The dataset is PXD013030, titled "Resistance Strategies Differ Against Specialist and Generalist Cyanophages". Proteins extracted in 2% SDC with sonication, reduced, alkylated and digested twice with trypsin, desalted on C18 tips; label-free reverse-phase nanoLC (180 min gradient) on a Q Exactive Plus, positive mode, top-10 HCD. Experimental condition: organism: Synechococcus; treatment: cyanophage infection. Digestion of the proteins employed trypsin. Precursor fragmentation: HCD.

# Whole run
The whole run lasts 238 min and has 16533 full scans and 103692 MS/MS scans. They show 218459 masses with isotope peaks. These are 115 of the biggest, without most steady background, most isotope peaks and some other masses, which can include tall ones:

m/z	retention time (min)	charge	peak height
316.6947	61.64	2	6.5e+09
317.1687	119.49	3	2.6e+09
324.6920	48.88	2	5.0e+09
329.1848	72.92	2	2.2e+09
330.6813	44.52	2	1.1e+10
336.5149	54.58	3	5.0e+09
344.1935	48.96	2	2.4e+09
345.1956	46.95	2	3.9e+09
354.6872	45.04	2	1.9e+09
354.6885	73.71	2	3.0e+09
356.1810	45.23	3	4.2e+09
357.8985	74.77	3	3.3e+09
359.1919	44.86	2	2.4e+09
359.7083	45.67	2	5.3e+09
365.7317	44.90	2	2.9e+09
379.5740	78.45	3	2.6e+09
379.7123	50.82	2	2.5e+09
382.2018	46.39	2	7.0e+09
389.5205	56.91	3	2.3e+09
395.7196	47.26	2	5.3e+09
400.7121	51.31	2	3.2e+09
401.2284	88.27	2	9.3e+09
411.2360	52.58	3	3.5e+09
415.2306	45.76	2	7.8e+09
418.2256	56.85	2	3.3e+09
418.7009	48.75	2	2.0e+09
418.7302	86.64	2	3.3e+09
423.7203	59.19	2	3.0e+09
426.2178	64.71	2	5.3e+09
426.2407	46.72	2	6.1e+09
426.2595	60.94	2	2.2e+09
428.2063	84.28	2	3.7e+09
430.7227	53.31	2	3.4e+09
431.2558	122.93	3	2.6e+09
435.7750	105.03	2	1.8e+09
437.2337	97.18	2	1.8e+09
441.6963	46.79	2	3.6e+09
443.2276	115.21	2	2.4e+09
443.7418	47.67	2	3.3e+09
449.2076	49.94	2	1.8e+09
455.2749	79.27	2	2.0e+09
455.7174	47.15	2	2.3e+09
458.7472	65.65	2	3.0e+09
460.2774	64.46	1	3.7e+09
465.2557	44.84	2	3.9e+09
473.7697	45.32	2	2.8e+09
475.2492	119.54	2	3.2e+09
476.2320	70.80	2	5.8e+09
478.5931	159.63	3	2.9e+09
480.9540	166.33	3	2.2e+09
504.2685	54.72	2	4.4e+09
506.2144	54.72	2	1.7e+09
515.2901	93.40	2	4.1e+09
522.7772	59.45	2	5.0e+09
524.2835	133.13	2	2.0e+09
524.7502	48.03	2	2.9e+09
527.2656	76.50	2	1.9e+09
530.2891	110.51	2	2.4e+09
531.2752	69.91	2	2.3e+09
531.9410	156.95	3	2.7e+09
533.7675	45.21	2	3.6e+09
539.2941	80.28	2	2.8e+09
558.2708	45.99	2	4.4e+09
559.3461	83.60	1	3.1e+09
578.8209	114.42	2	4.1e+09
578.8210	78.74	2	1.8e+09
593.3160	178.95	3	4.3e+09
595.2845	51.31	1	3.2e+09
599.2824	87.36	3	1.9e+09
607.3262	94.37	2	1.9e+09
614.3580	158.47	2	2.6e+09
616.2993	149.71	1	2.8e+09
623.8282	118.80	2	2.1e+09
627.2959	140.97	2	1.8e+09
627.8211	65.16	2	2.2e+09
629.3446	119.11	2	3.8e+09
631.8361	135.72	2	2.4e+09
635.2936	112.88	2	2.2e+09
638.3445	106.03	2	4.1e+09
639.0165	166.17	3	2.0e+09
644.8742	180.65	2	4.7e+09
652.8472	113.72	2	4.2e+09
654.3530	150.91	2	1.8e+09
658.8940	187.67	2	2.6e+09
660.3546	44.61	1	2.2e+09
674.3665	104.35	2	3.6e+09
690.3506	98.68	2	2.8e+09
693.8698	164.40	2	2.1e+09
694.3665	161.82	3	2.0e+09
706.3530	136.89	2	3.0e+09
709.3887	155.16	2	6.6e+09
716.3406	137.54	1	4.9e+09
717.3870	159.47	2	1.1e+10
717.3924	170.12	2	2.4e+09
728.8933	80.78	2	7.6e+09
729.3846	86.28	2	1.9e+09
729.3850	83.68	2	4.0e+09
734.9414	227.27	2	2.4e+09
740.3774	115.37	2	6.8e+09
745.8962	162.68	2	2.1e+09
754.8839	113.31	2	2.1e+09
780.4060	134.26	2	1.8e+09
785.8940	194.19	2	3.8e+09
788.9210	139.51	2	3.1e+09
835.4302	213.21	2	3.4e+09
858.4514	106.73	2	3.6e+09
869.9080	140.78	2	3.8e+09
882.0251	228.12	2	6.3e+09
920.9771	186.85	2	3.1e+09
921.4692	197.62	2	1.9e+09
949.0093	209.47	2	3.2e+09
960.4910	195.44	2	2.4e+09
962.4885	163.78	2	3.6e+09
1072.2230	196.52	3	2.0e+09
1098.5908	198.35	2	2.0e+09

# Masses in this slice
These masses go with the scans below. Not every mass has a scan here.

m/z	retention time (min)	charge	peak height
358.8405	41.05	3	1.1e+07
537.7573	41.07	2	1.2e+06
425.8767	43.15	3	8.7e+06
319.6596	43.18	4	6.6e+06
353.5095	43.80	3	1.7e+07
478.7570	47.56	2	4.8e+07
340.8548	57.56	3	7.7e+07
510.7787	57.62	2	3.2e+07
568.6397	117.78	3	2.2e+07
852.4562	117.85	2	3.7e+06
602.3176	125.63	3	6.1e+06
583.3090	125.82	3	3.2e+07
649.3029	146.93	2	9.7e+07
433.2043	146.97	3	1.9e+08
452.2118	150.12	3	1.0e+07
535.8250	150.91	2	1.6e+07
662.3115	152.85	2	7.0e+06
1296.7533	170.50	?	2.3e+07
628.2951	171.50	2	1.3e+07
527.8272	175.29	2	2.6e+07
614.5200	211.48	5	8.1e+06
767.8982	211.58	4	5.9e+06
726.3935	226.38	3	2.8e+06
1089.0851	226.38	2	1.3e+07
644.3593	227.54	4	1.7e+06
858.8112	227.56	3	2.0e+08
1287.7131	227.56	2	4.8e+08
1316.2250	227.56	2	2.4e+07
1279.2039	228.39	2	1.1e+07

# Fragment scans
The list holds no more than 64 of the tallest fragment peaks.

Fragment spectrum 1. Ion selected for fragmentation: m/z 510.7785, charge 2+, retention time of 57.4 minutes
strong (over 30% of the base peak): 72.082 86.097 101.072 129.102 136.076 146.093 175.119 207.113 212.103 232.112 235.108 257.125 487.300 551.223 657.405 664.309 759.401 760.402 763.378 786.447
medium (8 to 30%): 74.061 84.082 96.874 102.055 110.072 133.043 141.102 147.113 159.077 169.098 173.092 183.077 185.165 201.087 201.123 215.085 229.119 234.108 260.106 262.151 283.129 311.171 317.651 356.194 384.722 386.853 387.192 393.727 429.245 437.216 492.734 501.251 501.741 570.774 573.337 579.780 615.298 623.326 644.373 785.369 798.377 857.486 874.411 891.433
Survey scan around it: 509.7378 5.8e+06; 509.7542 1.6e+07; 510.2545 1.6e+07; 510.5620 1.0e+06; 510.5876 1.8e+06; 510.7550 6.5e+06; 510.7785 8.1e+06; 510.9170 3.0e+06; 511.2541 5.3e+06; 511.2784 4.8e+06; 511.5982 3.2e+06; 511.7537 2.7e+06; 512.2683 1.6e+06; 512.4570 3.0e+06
Explained peaks: 175.119 = y1, 487.300 = y4, 657.405 = y6, 786.447 = y7, 393.727 = y7^2, 857.486 = y8, 429.245 = y8^2, 235.108 = b2, 384.722 = y7-H2O^2, 207.113 = a2, 84.082 = K-NH3 immonium, 86.097 = L/I immonium, 102.055 = E immonium, 136.076 = Y immonium
Likeliest peptide: YAEGLPSKR, very high, 99%

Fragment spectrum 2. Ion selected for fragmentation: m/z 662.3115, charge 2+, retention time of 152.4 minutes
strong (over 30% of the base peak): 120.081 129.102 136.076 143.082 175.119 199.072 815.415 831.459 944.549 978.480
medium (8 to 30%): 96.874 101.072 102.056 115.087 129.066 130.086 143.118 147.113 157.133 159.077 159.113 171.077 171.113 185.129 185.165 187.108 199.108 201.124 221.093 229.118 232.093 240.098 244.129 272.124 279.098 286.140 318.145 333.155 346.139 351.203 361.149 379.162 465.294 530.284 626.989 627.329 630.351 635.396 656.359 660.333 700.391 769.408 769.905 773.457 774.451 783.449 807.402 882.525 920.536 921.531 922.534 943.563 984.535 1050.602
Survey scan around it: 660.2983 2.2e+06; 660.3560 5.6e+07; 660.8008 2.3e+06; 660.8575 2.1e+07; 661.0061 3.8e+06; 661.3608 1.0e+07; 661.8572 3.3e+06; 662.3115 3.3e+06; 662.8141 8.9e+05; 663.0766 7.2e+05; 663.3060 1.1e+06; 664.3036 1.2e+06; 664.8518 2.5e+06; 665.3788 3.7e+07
Explained peaks: 175.119 = y1, 530.284 = y4, 700.391 = y6, 815.415 = y7, 978.480 = y8, 199.072 = b2, 346.139 = b3, 171.077 = a2, 318.145 = a3, 286.140 = int. DGL, 120.081 = F immonium, 136.076 = Y immonium
Likeliest peptide: (+26)-DGFYDGLAFHR, moderate, 80%

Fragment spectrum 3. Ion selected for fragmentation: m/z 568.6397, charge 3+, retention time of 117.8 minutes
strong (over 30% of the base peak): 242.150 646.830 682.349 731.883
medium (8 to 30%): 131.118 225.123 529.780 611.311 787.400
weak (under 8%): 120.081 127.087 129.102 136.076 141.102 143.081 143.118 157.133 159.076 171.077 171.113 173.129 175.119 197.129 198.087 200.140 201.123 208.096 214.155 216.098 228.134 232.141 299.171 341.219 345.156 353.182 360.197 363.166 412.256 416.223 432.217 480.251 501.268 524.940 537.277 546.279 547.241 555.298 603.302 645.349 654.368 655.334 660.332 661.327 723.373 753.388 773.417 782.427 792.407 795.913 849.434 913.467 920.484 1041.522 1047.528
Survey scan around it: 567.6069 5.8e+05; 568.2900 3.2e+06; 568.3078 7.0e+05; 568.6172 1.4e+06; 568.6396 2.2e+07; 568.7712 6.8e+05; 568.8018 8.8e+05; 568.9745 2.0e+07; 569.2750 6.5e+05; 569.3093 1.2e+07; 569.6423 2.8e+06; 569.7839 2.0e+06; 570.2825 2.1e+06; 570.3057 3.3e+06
Explained peaks: 175.119 = y1, 416.223 = y4, 501.268 = y9^2, 529.780 = y10^2, 611.311 = y11^2, 646.830 = y12^2, 682.349 = y13^2, 731.883 = y14^2, 795.913 = y15^2, 242.150 = b2, 341.219 = b3, 412.256 = b4, 555.298 = y5-NH3, 654.368 = y6-NH3, 782.427 = y7-NH3, 913.467 = y8-NH3, 1041.522 = y10-NH3, 723.373 = y14-NH3^2, 787.400 = y15-NH3^2, 225.123 = b2-NH3, 214.155 = a2, 143.081 = int. AA, 143.118 = int. VA-CO, 171.113 = int. VA, 200.140 = int. QV-CO, 228.134 = int. QV, 299.171 = int. QVA, 363.166 = int. AAYG, 136.076 = Y immonium
Likeliest peptide: LQVAAYGAMQVRPGSR, very high, 99%

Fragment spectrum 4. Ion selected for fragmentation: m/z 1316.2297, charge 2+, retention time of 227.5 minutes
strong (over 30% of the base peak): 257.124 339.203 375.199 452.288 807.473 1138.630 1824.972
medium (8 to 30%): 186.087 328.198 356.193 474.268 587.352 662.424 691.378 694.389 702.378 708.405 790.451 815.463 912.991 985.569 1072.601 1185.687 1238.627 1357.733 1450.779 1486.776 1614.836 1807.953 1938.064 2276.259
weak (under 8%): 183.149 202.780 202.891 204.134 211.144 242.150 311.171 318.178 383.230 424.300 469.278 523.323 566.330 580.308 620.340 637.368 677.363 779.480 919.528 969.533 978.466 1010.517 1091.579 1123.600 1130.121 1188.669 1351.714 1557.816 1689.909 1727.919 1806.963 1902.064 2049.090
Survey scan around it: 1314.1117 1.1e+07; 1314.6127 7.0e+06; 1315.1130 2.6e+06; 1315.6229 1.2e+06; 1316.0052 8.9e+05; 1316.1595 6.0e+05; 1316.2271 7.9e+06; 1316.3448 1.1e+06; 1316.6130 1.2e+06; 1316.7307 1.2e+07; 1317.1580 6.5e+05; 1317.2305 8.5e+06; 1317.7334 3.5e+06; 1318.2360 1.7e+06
Explained peaks: no ion series assigned
Likeliest peptide: none found

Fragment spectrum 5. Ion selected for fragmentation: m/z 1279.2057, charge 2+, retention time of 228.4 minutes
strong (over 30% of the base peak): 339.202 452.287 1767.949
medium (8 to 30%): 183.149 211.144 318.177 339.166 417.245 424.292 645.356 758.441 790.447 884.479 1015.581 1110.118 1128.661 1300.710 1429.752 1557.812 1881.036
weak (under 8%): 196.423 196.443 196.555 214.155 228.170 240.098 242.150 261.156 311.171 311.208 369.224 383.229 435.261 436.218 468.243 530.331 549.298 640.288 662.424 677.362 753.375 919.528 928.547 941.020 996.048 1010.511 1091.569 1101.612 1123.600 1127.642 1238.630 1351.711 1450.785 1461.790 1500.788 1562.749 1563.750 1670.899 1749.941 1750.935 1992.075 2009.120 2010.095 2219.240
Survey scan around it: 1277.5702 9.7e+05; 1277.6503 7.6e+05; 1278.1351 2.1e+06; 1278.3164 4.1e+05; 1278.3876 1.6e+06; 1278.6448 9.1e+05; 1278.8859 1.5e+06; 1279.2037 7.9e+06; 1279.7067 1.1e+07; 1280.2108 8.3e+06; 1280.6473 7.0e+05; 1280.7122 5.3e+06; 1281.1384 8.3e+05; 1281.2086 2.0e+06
Explained peaks: 261.156 = y2, 318.177 = y3, 417.245 = y4, 530.331 = y5, 645.356 = y6, 758.441 = y7, 928.547 = y9, 1015.581 = y10, 1300.710 = y13, 1500.788 = y15, 1557.812 = y16, 1670.899 = y17, 1767.949 = y18, 884.479 = y18^2, 1881.036 = y19, 941.020 = y19^2, 2219.240 = y22, 1110.118 = y22^2, 240.098 = b3, 339.166 = b4, 436.218 = b5, 549.298 = b6, 677.362 = b7, 790.447 = b8, 1749.941 = y18-H2O, 1750.935 = y18-NH3, 1992.075 = y20-NH3, 996.048 = y20-H2O^2, 1101.612 = y22-NH3^2, 311.171 = a4, 183.149 = int. PI-CO, 211.144 = int. PI, 214.155 = int. IQ-CO, 242.150 = int. IQ, 339.202 = int. PIQ, 452.287 = int. PIQL, 468.243 = int. PIGAE, 662.424 = int. PIQLPI
Likeliest peptide: AN(-nh3)AVPIQLPIGAEGDLSGIIDLVGNK, moderate, 70%

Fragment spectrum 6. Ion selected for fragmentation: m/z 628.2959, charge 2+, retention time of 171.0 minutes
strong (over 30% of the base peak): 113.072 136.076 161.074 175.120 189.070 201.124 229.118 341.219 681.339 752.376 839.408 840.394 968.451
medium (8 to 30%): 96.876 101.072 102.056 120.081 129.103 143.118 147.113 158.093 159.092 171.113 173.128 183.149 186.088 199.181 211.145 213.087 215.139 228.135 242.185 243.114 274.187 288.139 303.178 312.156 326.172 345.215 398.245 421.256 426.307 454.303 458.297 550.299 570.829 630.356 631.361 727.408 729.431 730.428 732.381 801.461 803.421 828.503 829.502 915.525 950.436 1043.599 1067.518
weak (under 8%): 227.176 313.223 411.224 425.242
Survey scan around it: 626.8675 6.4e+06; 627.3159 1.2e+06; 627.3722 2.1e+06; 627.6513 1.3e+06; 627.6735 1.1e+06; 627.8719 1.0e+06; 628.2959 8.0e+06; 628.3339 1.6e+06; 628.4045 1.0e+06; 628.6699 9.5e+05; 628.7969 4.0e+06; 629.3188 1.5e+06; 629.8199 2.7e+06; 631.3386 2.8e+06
Explained peaks: 175.120 = y1, 274.187 = y2, 421.256 = y3, 550.299 = y4, 681.339 = y5, 752.376 = y6, 839.408 = y7, 968.451 = y8, 1067.518 = y9, 189.070 = b2, 288.139 = b3, 158.093 = y1-NH3, 950.436 = y8-H2O, 161.074 = a2, 201.124 = int. VE-CO, 229.118 = int. VE, 102.056 = E immonium, 120.081 = F immonium
Likeliest peptide: GMVESAMEFVR, very high, 99%
Likely co-fragmented peptide: LPDVVVLVDQR [z=2] - 211.145 = b2, 303.178 = y2, 326.172 = b3, 425.242 = b4, 630.356 = y5, 729.431 = y6

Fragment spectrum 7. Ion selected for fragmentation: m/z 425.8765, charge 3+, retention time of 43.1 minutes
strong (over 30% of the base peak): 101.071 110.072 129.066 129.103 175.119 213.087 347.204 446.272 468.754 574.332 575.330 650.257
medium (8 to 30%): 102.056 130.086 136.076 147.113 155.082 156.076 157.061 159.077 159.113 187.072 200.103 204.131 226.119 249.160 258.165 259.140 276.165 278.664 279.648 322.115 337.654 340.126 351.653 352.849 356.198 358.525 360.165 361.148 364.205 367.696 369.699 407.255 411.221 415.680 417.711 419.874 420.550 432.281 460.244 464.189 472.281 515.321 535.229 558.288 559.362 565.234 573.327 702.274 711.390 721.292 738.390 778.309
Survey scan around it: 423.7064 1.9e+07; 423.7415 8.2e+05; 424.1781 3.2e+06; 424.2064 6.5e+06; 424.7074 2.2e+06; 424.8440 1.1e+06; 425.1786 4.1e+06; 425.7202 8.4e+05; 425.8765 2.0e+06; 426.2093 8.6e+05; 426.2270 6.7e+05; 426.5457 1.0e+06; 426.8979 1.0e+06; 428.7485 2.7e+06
Explained peaks: 175.119 = y1, 276.165 = y2, 347.204 = y3, 446.272 = y4, 574.332 = y5, 711.390 = y6, 356.198 = y6^2, 468.754 = y8^2, 358.525 = y9^3, 340.126 = b3, 565.234 = b5, 351.653 = b6^2, 415.680 = b7^2, 259.140 = y2-NH3, 278.664 = y5-H2O^2, 411.221 = y7-H2O^2, 460.244 = y8-NH3^2, 322.115 = b3-H2O, 419.874 = precursor-H2O^3, 101.071 = Q immonium, 110.072 = H immonium
Likeliest peptide: SDHPQHQVATR, high, 90%
Likely co-fragmented peptide: AGADAC(cam)ER [z=2] - 129.066 = b2, 200.103 = b3, 464.189 = y3, 535.229 = y4, 650.257 = y5, 721.292 = y6

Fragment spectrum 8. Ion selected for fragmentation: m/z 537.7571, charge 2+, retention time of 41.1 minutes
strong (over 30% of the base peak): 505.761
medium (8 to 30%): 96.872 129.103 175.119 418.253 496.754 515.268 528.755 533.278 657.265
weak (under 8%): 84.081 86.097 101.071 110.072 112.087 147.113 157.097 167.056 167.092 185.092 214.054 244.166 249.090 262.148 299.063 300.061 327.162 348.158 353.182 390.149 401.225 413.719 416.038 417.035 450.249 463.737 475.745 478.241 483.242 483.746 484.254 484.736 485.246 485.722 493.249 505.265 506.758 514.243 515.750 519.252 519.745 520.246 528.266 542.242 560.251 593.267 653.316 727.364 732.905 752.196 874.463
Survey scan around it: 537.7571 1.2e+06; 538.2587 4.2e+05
Explained peaks: 175.119 = y1, 418.253 = y3, 533.278 = y4, 727.364 = y6, 413.719 = y7^2, 249.090 = b2, 348.158 = b3, 542.242 = b5, 657.265 = b6, 401.225 = y3-NH3, 515.268 = y4-H2O, 653.316 = y5-NH3, 327.162 = y5-NH3^2, 185.092 = b2-CH4SO, 478.241 = b5-CH4SO, 593.267 = b6-CH4SO, 514.243 = a5, 505.761 = precursor-CH4SO^2, 528.755 = precursor-H2O^2, 110.072 = H immonium, 112.087 = R-NH3 immonium
Likeliest peptide: TM(ox)VGHN(deam)SRR, high, 95%

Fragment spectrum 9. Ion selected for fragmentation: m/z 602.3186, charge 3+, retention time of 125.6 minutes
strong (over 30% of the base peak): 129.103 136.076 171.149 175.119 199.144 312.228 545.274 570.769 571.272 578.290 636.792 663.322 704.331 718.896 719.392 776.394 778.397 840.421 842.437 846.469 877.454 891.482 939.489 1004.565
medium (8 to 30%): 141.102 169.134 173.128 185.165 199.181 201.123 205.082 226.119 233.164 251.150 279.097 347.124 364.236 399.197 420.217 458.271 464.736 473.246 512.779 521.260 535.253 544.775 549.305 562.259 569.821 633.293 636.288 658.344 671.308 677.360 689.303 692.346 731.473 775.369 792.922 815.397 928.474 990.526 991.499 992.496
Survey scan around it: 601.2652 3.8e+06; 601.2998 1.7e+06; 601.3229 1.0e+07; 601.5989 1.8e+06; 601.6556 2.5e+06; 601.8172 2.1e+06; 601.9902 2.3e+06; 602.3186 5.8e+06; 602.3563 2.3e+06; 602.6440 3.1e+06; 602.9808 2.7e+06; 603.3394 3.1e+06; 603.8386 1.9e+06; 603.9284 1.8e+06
Explained peaks: no ion series assigned
Likeliest peptide: unknown

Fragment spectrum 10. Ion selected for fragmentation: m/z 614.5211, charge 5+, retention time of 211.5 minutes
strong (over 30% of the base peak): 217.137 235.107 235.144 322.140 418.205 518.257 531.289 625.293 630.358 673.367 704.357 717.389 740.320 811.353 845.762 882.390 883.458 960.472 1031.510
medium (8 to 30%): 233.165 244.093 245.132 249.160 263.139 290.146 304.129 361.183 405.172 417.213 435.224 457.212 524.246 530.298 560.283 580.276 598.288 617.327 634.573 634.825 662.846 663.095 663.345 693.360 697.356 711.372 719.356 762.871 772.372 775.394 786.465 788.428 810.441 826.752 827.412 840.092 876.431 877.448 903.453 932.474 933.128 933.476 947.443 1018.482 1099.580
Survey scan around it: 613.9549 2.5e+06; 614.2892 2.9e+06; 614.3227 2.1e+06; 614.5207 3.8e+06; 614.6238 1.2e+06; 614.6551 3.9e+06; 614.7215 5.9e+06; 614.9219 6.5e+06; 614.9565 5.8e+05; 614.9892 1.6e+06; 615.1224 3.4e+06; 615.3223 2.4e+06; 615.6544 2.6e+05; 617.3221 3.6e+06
Explained peaks: 560.283 = y4, 673.367 = y5, 1099.580 = y9, 876.431 = y15^2, 826.752 = y22^3, 845.762 = y23^3, 883.458 = y24^3, 932.474 = y25^3, 877.448 = b17^2
Likeliest peptide: VSSFLGAEADKVLVEAHSEPSELLEHFK, high, 90%
Likely co-fragmented peptide: YVSYALLAGDASVLQDR [z=3] - 263.139 = b2, 290.146 = y2, 418.205 = y3, 531.289 = y4, 630.358 = y5, 697.356 = b6, 717.389 = y6, 788.428 = y7, 810.441 = b7, 903.453 = y8, 960.472 = y9, 1031.510 = y10

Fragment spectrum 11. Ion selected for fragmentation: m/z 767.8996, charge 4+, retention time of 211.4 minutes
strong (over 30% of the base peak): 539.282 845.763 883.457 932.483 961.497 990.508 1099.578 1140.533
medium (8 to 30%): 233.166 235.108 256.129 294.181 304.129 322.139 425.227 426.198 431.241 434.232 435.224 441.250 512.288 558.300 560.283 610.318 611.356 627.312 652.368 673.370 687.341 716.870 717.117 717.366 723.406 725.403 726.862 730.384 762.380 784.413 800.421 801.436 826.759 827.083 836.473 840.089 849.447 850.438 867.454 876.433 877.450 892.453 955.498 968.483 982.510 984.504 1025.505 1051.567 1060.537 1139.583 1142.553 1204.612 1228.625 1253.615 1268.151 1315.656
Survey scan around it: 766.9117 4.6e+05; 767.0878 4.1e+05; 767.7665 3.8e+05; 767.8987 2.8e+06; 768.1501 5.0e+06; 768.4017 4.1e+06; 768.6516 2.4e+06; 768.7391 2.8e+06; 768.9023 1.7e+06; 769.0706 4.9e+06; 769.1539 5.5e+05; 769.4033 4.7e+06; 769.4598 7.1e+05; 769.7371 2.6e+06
Same neutral mass as scan 10, in a different charge state and at about the same time. Shared peaks include scan 10's y4, y5, y9, y15^2, y22^3, y23^3, y24^3 and y25^3.
Explained peaks: 294.181 = y2, 431.241 = y3, 560.283 = y4, 673.370 = y5, 1099.578 = y9, 1228.625 = y10, 1315.656 = y11, 726.862 = y12^2, 762.380 = y13^2, 876.433 = y15^2, 982.510 = y17^2, 1139.583 = y20^2, 826.759 = y22^3, 1268.151 = y23^2, 845.763 = y23^3, 883.457 = y24^3, 932.483 = y25^3, 961.497 = y26^3, 990.508 = y27^3, 1204.612 = b12, 877.450 = b17^2, 984.504 = y8-H2O, 256.129 = b3-H2O, 800.421 = b16-NH3^2, 1025.505 = b20-NH3^2, 235.108 = int. SF, 304.129 = int. SSF-H2O, 322.139 = int. SSF, 435.224 = int. SSFL
Likeliest peptide: VSSFLGAEADKVLVEAHSEPSELLEHFK, very high, 99%

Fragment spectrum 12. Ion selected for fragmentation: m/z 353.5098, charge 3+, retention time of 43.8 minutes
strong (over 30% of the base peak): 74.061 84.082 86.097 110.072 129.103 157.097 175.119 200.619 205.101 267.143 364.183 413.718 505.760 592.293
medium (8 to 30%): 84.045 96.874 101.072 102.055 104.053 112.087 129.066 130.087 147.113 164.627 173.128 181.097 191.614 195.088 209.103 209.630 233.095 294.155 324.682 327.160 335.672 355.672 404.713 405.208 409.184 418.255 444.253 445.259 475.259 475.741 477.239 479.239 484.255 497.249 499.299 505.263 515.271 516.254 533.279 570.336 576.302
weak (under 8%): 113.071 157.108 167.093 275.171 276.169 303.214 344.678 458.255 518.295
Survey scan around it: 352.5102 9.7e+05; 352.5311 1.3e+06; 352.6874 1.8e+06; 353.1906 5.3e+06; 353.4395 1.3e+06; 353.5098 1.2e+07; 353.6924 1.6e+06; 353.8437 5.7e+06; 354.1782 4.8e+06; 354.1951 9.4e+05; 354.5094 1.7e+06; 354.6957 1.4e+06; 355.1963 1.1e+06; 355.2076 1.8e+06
Against scan 8, this peptide measures about 15.99 Da lighter. Shared peaks include that scan's y1, y3, y4 and y7^2. Moved by the same mass: scan 8's b2 to 233.095.
Explained peaks: 175.119 = y1, 418.255 = y3, 209.630 = y3^2, 533.279 = y4, 267.143 = y4^2, 335.672 = y5^2, 364.183 = y6^2, 413.718 = y7^2, 479.239 = y8^2, 233.095 = b2, 157.108 = y1-H2O, 515.271 = y4-H2O, 516.254 = y4-NH3, 327.160 = y5-NH3^2, 355.672 = y6-NH3^2, 404.713 = y7-H2O^2, 405.208 = y7-NH3^2, 74.061 = a1, 205.101 = a2, 294.155 = int. VGH, 409.184 = int. VGHN(deam), 104.053 = M immonium, 110.072 = H immonium, 112.087 = R-NH3 immonium
Likeliest peptide: TMVGHN(deam)SRR, very high, 99%

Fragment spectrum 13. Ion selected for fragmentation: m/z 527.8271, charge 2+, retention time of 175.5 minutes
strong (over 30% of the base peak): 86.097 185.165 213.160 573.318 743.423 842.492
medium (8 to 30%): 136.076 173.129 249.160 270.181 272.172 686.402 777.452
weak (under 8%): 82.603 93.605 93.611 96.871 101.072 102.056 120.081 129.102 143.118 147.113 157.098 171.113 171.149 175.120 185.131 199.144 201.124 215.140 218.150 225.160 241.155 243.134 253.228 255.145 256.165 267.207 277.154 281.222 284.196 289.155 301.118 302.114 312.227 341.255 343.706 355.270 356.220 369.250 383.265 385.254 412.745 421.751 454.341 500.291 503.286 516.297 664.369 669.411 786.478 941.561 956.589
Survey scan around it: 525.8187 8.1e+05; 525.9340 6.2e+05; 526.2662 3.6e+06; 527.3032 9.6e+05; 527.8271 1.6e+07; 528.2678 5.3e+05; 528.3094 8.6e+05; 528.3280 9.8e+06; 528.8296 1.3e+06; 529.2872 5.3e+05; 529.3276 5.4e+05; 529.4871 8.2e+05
Explained peaks: 175.120 = y1, 272.172 = y2, 385.254 = y3, 516.297 = y4, 573.318 = y5, 686.402 = y6, 343.706 = y6^2, 743.423 = y7, 842.492 = y8, 421.751 = y8^2, 941.561 = y9, 213.160 = b2, 312.227 = b3, 369.250 = b4, 255.145 = y2-NH3, 185.165 = a2, 341.255 = a4, 129.102 = int. VG-CO, 143.118 = int. GL-CO, 157.098 = int. VG, 171.113 = int. GL, 171.149 = int. VV-CO, 199.144 = int. VV, 256.165 = int. VVG, 270.181 = int. VGL, 86.097 = L/I immonium
Likeliest peptide: LVVGLGMLPR, very high, 99%

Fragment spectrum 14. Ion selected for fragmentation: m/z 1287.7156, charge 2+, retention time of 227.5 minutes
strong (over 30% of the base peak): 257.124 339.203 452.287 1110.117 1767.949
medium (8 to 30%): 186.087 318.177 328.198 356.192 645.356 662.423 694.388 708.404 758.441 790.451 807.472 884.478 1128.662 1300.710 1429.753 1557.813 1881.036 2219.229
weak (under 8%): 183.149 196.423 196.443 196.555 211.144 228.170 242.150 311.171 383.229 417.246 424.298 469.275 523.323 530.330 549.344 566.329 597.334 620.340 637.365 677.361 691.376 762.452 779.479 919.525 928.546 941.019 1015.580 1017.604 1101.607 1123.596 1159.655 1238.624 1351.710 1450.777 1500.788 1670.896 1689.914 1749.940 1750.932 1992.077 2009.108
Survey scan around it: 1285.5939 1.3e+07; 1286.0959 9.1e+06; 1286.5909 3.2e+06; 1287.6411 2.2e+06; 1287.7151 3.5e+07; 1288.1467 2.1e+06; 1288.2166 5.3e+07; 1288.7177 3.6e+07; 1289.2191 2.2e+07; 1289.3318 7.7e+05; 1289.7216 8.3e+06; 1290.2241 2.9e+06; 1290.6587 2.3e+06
Explained peaks: 318.177 = y3, 417.246 = y4, 530.330 = y5, 645.356 = y6, 758.441 = y7, 928.546 = y9, 1015.580 = y10, 1128.662 = y11, 1300.710 = y13, 1429.753 = y14, 1500.788 = y15, 1557.813 = y16, 1670.896 = y17, 1767.949 = y18, 884.478 = y18^2, 1881.036 = y19, 941.019 = y19^2, 2009.108 = y20, 2219.229 = y22, 1110.117 = y22^2, 1159.655 = y23^2, 186.087 = b2, 257.124 = b3, 356.192 = b4, 566.329 = b6, 694.388 = b7, 807.472 = b8, 1017.604 = b10, 1749.940 = y18-H2O, 1750.932 = y18-NH3, 1992.077 = y20-NH3, 1101.607 = y22-NH3^2, 677.361 = b7-NH3, 790.451 = b8-NH3, 328.198 = a4, 779.479 = a8, 183.149 = int. PI-CO, 211.144 = int. PI, 242.150 = int. IQ, 339.203 = int. PIQ, 452.287 = int. PIQL, 662.423 = int. PIQLPI
Likeliest peptide: ANAVPIQLPIGAEGDLSGIIDLVGNK, very high, 99%

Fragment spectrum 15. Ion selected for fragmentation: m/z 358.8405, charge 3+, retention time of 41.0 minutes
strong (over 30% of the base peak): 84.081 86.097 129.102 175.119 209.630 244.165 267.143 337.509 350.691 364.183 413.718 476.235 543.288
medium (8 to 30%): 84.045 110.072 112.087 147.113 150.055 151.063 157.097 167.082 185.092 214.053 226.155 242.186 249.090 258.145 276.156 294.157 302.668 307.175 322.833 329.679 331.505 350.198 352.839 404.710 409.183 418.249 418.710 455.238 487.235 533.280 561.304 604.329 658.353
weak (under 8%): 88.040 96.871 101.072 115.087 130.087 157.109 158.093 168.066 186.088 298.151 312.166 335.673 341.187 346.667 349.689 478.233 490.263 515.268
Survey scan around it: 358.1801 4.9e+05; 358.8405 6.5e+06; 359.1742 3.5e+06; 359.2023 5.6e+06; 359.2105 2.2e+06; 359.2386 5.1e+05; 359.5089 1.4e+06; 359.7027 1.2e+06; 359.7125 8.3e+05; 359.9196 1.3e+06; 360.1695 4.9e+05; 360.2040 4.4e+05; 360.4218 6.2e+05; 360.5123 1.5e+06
Same neutral mass as scan 8, at another charge and at about the same time. Shared peaks include scan 8's b2, y1, y3, y4 and y7^2.
Explained peaks: 175.119 = y1, 418.249 = y3, 209.630 = y3^2, 533.280 = y4, 267.143 = y4^2, 335.673 = y5^2, 364.183 = y6^2, 413.718 = y7^2, 487.235 = y8^2, 249.090 = b2, 157.109 = y1-H2O, 158.093 = y1-NH3, 515.268 = y4-H2O, 404.710 = y7-H2O^2, 455.238 = y8-CH4SO^2, 478.233 = y8-H2O^2, 185.092 = b2-CH4SO, 337.509 = precursor-CH4SO^3, 352.839 = precursor-H2O^3, 294.157 = int. VGH, 409.183 = int. VGHN(deam), 110.072 = H immonium, 112.087 = R-NH3 immonium
Likeliest peptide: TM(ox)VGHN(deam)SRR, very high, 99%

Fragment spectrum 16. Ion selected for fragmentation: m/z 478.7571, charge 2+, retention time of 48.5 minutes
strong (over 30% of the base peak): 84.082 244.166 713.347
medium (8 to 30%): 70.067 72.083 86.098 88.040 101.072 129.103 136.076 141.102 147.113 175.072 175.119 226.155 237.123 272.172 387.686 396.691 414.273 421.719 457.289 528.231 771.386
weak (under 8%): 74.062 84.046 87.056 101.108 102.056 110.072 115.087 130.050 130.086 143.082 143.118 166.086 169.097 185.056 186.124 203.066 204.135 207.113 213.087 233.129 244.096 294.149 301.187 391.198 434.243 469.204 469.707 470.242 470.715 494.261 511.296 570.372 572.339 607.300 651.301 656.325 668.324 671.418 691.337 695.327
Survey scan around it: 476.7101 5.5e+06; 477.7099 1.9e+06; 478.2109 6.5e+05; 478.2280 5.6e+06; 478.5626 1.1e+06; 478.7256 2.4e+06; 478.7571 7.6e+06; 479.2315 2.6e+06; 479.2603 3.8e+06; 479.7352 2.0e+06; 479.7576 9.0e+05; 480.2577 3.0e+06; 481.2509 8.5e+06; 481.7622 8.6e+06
Explained peaks: 147.113 = y1, 244.166 = y2, 771.386 = y7, 713.347 = b6, 129.103 = y1-H2O, 130.086 = y1-NH3, 226.155 = y2-H2O, 656.325 = y6-H2O, 494.261 = b4-NH3, 470.242 = precursor-NH3^2, 528.231 = int. PDLSD, 70.067 = P immonium, 86.098 = L/I immonium, 88.040 = D immonium, 101.108 = K immonium
Likeliest peptide: K(cam)PDLSDPK, moderate, 65%; (cam)-KPDLSDPK, very low, 25%

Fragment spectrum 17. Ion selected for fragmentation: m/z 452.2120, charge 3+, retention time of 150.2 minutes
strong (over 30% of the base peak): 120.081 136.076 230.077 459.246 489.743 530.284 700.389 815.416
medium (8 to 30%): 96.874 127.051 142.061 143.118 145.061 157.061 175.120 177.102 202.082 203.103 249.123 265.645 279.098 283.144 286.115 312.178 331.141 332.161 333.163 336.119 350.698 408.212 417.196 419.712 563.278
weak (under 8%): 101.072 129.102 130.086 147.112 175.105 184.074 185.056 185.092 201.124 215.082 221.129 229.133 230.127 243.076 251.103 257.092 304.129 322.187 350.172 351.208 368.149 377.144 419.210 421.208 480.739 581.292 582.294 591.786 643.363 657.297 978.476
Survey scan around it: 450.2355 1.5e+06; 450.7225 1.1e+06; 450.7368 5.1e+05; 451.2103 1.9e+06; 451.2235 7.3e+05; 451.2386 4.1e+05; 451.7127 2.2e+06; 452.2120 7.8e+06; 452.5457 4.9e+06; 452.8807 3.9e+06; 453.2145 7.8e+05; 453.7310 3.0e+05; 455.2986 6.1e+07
Explained peaks: 175.120 = y1, 312.178 = y2, 459.246 = y3, 230.127 = y3^2, 530.284 = y4, 265.645 = y4^2, 643.363 = y5, 322.187 = y5^2, 700.389 = y6, 350.698 = y6^2, 815.416 = y7, 408.212 = y7^2, 978.476 = y8, 489.743 = y8^2, 563.278 = y9^2, 591.786 = y10^2, 230.077 = b2, 377.144 = b3, 480.739 = y8-H2O^2, 145.061 = a1, 202.082 = a2, 251.103 = int. YD-CO, 279.098 = int. YD, 336.119 = int. YDG, 120.081 = F immonium, 136.076 = Y immonium
Likeliest peptide: (cam)-DGFYDGLAFHR, moderate, 80%; D(cam)GFYDGLAFHR, very low, 5%

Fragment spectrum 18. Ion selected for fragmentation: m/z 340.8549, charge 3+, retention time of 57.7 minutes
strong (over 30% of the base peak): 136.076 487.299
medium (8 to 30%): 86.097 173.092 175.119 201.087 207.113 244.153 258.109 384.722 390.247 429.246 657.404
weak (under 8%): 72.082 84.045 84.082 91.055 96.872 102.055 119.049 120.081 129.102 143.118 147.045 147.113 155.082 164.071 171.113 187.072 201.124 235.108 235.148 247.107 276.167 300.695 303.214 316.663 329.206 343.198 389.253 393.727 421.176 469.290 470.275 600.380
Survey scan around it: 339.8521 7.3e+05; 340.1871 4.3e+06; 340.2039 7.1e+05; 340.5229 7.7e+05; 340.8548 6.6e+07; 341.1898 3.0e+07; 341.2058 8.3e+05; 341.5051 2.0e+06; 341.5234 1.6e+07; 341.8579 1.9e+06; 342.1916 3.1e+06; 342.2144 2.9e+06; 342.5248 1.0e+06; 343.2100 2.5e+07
The same neutral mass as scan 1, at another charge and at about the same time. Shared peaks include that scan's b2, y1, y4, y6, y7^2 and y8^2.
Explained peaks: 175.119 = y1, 303.214 = y2, 390.247 = y3, 487.299 = y4, 244.153 = y4^2, 600.380 = y5, 300.695 = y5^2, 657.404 = y6, 329.206 = y6^2, 393.727 = y7^2, 429.246 = y8^2, 235.108 = b2, 421.176 = b4, 469.290 = y4-H2O, 470.275 = y4-NH3, 235.148 = y4-H2O^2, 384.722 = y7-H2O^2, 207.113 = a2, 143.118 = int. GL-CO, 171.113 = int. GL, 173.092 = int. AE-CO, 187.072 = int. EG, 201.087 = int. AE, 258.109 = int. AEG, 84.045 = E-H2O immonium, 84.082 = K-NH3 immonium, 86.097 = L/I immonium, 102.055 = E immonium, 136.076 = Y immonium
Likeliest peptide: YAEGLPSKR, very high, 99%

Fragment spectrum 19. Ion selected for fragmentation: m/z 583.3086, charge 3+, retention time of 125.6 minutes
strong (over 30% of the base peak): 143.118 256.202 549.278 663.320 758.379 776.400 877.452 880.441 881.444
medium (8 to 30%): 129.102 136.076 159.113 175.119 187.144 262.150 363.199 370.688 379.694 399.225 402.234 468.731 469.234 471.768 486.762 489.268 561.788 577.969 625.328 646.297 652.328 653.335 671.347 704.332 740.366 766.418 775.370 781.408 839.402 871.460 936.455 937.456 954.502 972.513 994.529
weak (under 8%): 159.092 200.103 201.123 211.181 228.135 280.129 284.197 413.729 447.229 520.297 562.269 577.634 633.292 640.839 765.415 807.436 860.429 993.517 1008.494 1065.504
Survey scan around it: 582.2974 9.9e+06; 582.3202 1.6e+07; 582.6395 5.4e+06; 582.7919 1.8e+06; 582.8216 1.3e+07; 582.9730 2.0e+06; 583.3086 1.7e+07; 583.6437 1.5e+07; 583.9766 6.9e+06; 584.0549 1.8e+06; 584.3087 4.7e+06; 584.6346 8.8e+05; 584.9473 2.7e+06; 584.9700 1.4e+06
Explained peaks: 175.119 = y1, 262.150 = y2, 363.199 = y3, 549.278 = y4, 663.320 = y5, 776.400 = y6, 877.452 = y7, 671.347 = b7, 758.379 = b8, 379.694 = b8^2, 871.460 = b9, 972.513 = b10, 486.762 = b10^2, 646.297 = y5-NH3, 860.429 = y7-NH3, 469.234 = b5-NH3, 653.335 = b7-H2O, 740.366 = b8-H2O, 370.688 = b8-H2O^2, 954.502 = b10-H2O, 577.634 = precursor-NH3^3, 159.092 = W immonium, 577.969 = precursor-NH3^3+i
Likeliest peptide: KSVGNANSLTINWTSR, very high, 99%

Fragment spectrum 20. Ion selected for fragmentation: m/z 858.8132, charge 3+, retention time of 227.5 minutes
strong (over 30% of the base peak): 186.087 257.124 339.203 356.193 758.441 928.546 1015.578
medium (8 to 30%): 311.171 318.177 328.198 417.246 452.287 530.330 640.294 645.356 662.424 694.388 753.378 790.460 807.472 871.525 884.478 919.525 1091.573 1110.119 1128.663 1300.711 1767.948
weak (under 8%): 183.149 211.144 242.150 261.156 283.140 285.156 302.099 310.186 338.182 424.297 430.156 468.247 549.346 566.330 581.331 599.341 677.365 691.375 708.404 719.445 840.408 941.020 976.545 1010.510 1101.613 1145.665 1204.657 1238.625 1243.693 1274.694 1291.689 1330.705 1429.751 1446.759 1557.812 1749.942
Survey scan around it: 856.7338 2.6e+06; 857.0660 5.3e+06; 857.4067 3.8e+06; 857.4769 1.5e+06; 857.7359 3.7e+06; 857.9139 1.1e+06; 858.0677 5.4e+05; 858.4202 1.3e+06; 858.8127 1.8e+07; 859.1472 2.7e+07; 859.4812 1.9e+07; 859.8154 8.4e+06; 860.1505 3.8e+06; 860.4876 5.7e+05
Same neutral mass as scan 14, at another charge and at about the same time. Recurring here: that scan's y11, y13, y14, y16, y18, y18^2, y19^2 and y22^2.
Explained peaks: 261.156 = y2, 318.177 = y3, 417.246 = y4, 530.330 = y5, 645.356 = y6, 758.441 = y7, 871.525 = y8, 928.546 = y9, 1015.578 = y10, 1128.663 = y11, 1243.693 = y12, 1300.711 = y13, 1429.751 = y14, 1557.812 = y16, 1767.948 = y18, 884.478 = y18^2, 941.020 = y19^2, 1110.119 = y22^2, 186.087 = b2, 257.124 = b3, 356.193 = b4, 566.330 = b6, 694.388 = b7, 807.472 = b8, 1145.665 = b12, 1446.759 = b15, 1749.942 = y18-H2O, 1101.613 = y22-NH3^2, 338.182 = b4-H2O, 677.365 = b7-NH3, 328.198 = a4, 183.149 = int. PI-CO, 211.144 = int. PI, 242.150 = int. IQ, 285.156 = int. NAV, 302.099 = int. EGD, 339.203 = int. PIQ, 452.287 = int. PIQL, 468.247 = int. PIGAE, 662.424 = int. PIQLPI
Likeliest peptide: ANAVPIQLPIGAEGDLSGIIDLVGNK, very high, 99%

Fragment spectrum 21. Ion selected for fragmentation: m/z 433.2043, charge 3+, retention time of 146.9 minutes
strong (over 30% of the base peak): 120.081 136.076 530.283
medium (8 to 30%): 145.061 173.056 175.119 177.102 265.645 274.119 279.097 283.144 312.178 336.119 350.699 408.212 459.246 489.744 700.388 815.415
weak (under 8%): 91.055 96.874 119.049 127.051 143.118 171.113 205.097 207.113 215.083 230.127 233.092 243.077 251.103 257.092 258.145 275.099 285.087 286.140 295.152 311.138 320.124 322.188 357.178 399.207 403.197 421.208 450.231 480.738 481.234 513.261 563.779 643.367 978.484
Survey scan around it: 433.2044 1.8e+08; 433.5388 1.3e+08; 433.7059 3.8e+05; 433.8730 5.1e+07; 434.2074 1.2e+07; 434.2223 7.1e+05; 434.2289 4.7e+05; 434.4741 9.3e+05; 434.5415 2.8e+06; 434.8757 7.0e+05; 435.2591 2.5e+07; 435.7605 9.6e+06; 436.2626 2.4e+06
Explained peaks: 175.119 = y1, 312.178 = y2, 459.246 = y3, 230.127 = y3^2, 530.283 = y4, 265.645 = y4^2, 643.367 = y5, 322.188 = y5^2, 700.388 = y6, 350.699 = y6^2, 815.415 = y7, 408.212 = y7^2, 978.484 = y8, 489.744 = y8^2, 173.056 = b2, 320.124 = b3, 295.152 = y2-NH3, 513.261 = y4-NH3, 399.207 = y7-H2O^2, 480.738 = y8-H2O^2, 481.234 = y8-NH3^2, 145.061 = a2, 143.118 = int. GL-CO, 171.113 = int. GL, 177.102 = int. GF-CO, 205.097 = int. GF, 251.103 = int. YD-CO, 279.097 = int. YD, 283.144 = int. FY-CO, 286.140 = int. DGL, 311.138 = int. FY, 336.119 = int. YDG, 357.178 = int. DGLA, 120.081 = F immonium, 136.076 = Y immonium
Likeliest peptide: DGFYDGLAFHR, very high, 99%

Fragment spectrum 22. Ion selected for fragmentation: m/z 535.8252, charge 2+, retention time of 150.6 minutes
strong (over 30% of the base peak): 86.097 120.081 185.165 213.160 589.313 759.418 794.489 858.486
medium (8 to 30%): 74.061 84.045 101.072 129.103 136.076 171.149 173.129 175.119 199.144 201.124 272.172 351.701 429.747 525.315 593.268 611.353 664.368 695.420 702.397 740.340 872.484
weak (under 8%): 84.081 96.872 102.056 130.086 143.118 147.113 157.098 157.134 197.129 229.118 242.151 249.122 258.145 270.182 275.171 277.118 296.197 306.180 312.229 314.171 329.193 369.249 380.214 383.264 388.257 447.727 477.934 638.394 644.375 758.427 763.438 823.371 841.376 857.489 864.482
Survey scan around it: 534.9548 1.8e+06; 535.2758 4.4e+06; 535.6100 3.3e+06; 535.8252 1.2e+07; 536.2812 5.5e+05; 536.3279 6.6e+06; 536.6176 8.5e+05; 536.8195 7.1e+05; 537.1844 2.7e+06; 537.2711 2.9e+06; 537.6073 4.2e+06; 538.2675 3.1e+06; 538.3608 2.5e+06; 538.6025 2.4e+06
Against scan 13, the neutral mass is about 16.00 Da heavier. Recurring here: scan 13's b2, b3, b4, y1 and y2. Shifted by that mass, divided by the ion's charge: that scan's y5 to 589.313, y6 to 702.397, y6^2 to 351.701, y7 to 759.418, y8 to 858.486.
Explained peaks: 175.119 = y1, 272.172 = y2, 589.313 = y5, 702.397 = y6, 351.701 = y6^2, 759.418 = y7, 380.214 = y7^2, 858.486 = y8, 429.747 = y8^2, 213.160 = b2, 312.229 = b3, 369.249 = b4, 525.315 = y5-CH4SO, 695.420 = y7-CH4SO, 794.489 = y8-CH4SO, 185.165 = a2, 129.103 = int. VG-CO, 157.098 = int. VG, 171.149 = int. VV-CO, 199.144 = int. VV, 270.182 = int. VGL, 86.097 = L/I immonium
Likeliest peptide: LVVGLGM(ox)LPR, very high, 99%
Likely co-fragmented peptide: YRGSEFTVEFLQK [z=3] - 147.113 = y1, 275.171 = y2, 388.257 = y3, 593.268 = b5, 664.368 = y5, 740.340 = b6, 763.438 = y6, 864.482 = y7

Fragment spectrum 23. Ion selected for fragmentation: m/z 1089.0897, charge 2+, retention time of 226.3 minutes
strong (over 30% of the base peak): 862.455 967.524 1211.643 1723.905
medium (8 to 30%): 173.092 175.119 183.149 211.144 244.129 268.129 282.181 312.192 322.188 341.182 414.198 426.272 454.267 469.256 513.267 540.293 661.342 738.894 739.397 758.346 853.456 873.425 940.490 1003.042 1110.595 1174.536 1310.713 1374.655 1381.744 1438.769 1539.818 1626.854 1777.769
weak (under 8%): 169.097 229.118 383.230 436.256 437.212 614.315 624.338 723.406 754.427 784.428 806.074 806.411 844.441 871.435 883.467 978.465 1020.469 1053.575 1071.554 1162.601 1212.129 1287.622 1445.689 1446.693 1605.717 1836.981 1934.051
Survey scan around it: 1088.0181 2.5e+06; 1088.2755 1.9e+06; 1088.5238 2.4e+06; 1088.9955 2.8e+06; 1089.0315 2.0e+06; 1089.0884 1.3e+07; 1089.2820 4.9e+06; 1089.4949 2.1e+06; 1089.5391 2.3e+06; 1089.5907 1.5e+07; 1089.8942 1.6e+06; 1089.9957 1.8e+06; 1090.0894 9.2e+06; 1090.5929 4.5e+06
Explained peaks: 175.119 = y1, 322.188 = y2, 469.256 = y3, 540.293 = y4, 754.427 = y6, 883.467 = y7, 940.490 = y8, 1053.575 = y9, 1110.595 = y10, 1211.643 = y11, 1310.713 = y12, 1381.744 = y13, 1438.769 = y14, 1539.818 = y15, 1626.854 = y16, 1723.905 = y17, 862.455 = y17^2, 1836.981 = y18, 1934.051 = y19, 967.524 = y19^2, 1003.042 = y20^2, 173.092 = b2, 244.129 = b3, 341.182 = b4, 454.267 = b5, 739.397 = b8, 853.456 = y17-H2O^2, 436.256 = b5-H2O, 426.272 = a5, 169.097 = int. AP, 183.149 = int. PL-CO, 211.144 = int. PL, 282.181 = int. APL, 414.198 = int. PSTGA, 513.267 = int. PSTGAV
Likeliest peptide: TAAPLPSTGAVTGLGETLAFFR, very high, 99%
Likely co-fragmented peptide: AGISAGDC(cam)ASLSSEIGTYFDR [z=2] - 437.212 = y3, 758.346 = y6, 871.435 = y7, 1174.536 = y10, 1287.622 = y11, 1374.655 = y12, 1445.689 = y13, 1605.717 = y14, 1777.769 = y16

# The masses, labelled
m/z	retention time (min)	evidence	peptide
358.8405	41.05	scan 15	TM(ox)VGHN(deam)SRR
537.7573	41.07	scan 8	TM(ox)VGHN(deam)SRR
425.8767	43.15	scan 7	SDHPQHQVATR
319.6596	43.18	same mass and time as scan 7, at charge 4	SDHPQHQVATR
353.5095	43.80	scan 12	TMVGHN(deam)SRR
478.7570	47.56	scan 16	K(cam)PDLSDPK (site uncertain)
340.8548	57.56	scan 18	YAEGLPSKR
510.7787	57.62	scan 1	YAEGLPSKR
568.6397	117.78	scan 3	LQVAAYGAMQVRPGSR
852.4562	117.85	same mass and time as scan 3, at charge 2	LQVAAYGAMQVRPGSR
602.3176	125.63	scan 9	not assigned
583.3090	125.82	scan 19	KSVGNANSLTINWTSR
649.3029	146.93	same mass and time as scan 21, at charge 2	DGFYDGLAFHR
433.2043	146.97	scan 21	DGFYDGLAFHR
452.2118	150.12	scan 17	(cam)-DGFYDGLAFHR (site uncertain)
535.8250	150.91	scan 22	LVVGLGM(ox)LPR
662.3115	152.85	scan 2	(+26)-DGFYDGLAFHR (uncertain)
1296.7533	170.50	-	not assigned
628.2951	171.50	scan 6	GMVESAMEFVR
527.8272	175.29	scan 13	LVVGLGMLPR
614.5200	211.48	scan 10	VSSFLGAEADKVLVEAHSEPSELLEHFK
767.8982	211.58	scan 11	VSSFLGAEADKVLVEAHSEPSELLEHFK
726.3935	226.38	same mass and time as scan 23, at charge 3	TAAPLPSTGAVTGLGETLAFFR
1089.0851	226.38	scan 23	TAAPLPSTGAVTGLGETLAFFR
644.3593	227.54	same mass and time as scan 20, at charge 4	ANAVPIQLPIGAEGDLSGIIDLVGNK
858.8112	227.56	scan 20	ANAVPIQLPIGAEGDLSGIIDLVGNK
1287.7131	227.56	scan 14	ANAVPIQLPIGAEGDLSGIIDLVGNK
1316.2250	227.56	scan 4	not assigned
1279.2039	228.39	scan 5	AN(-nh3)AVPIQLPIGAEGDLSGIIDLVGNK (uncertain)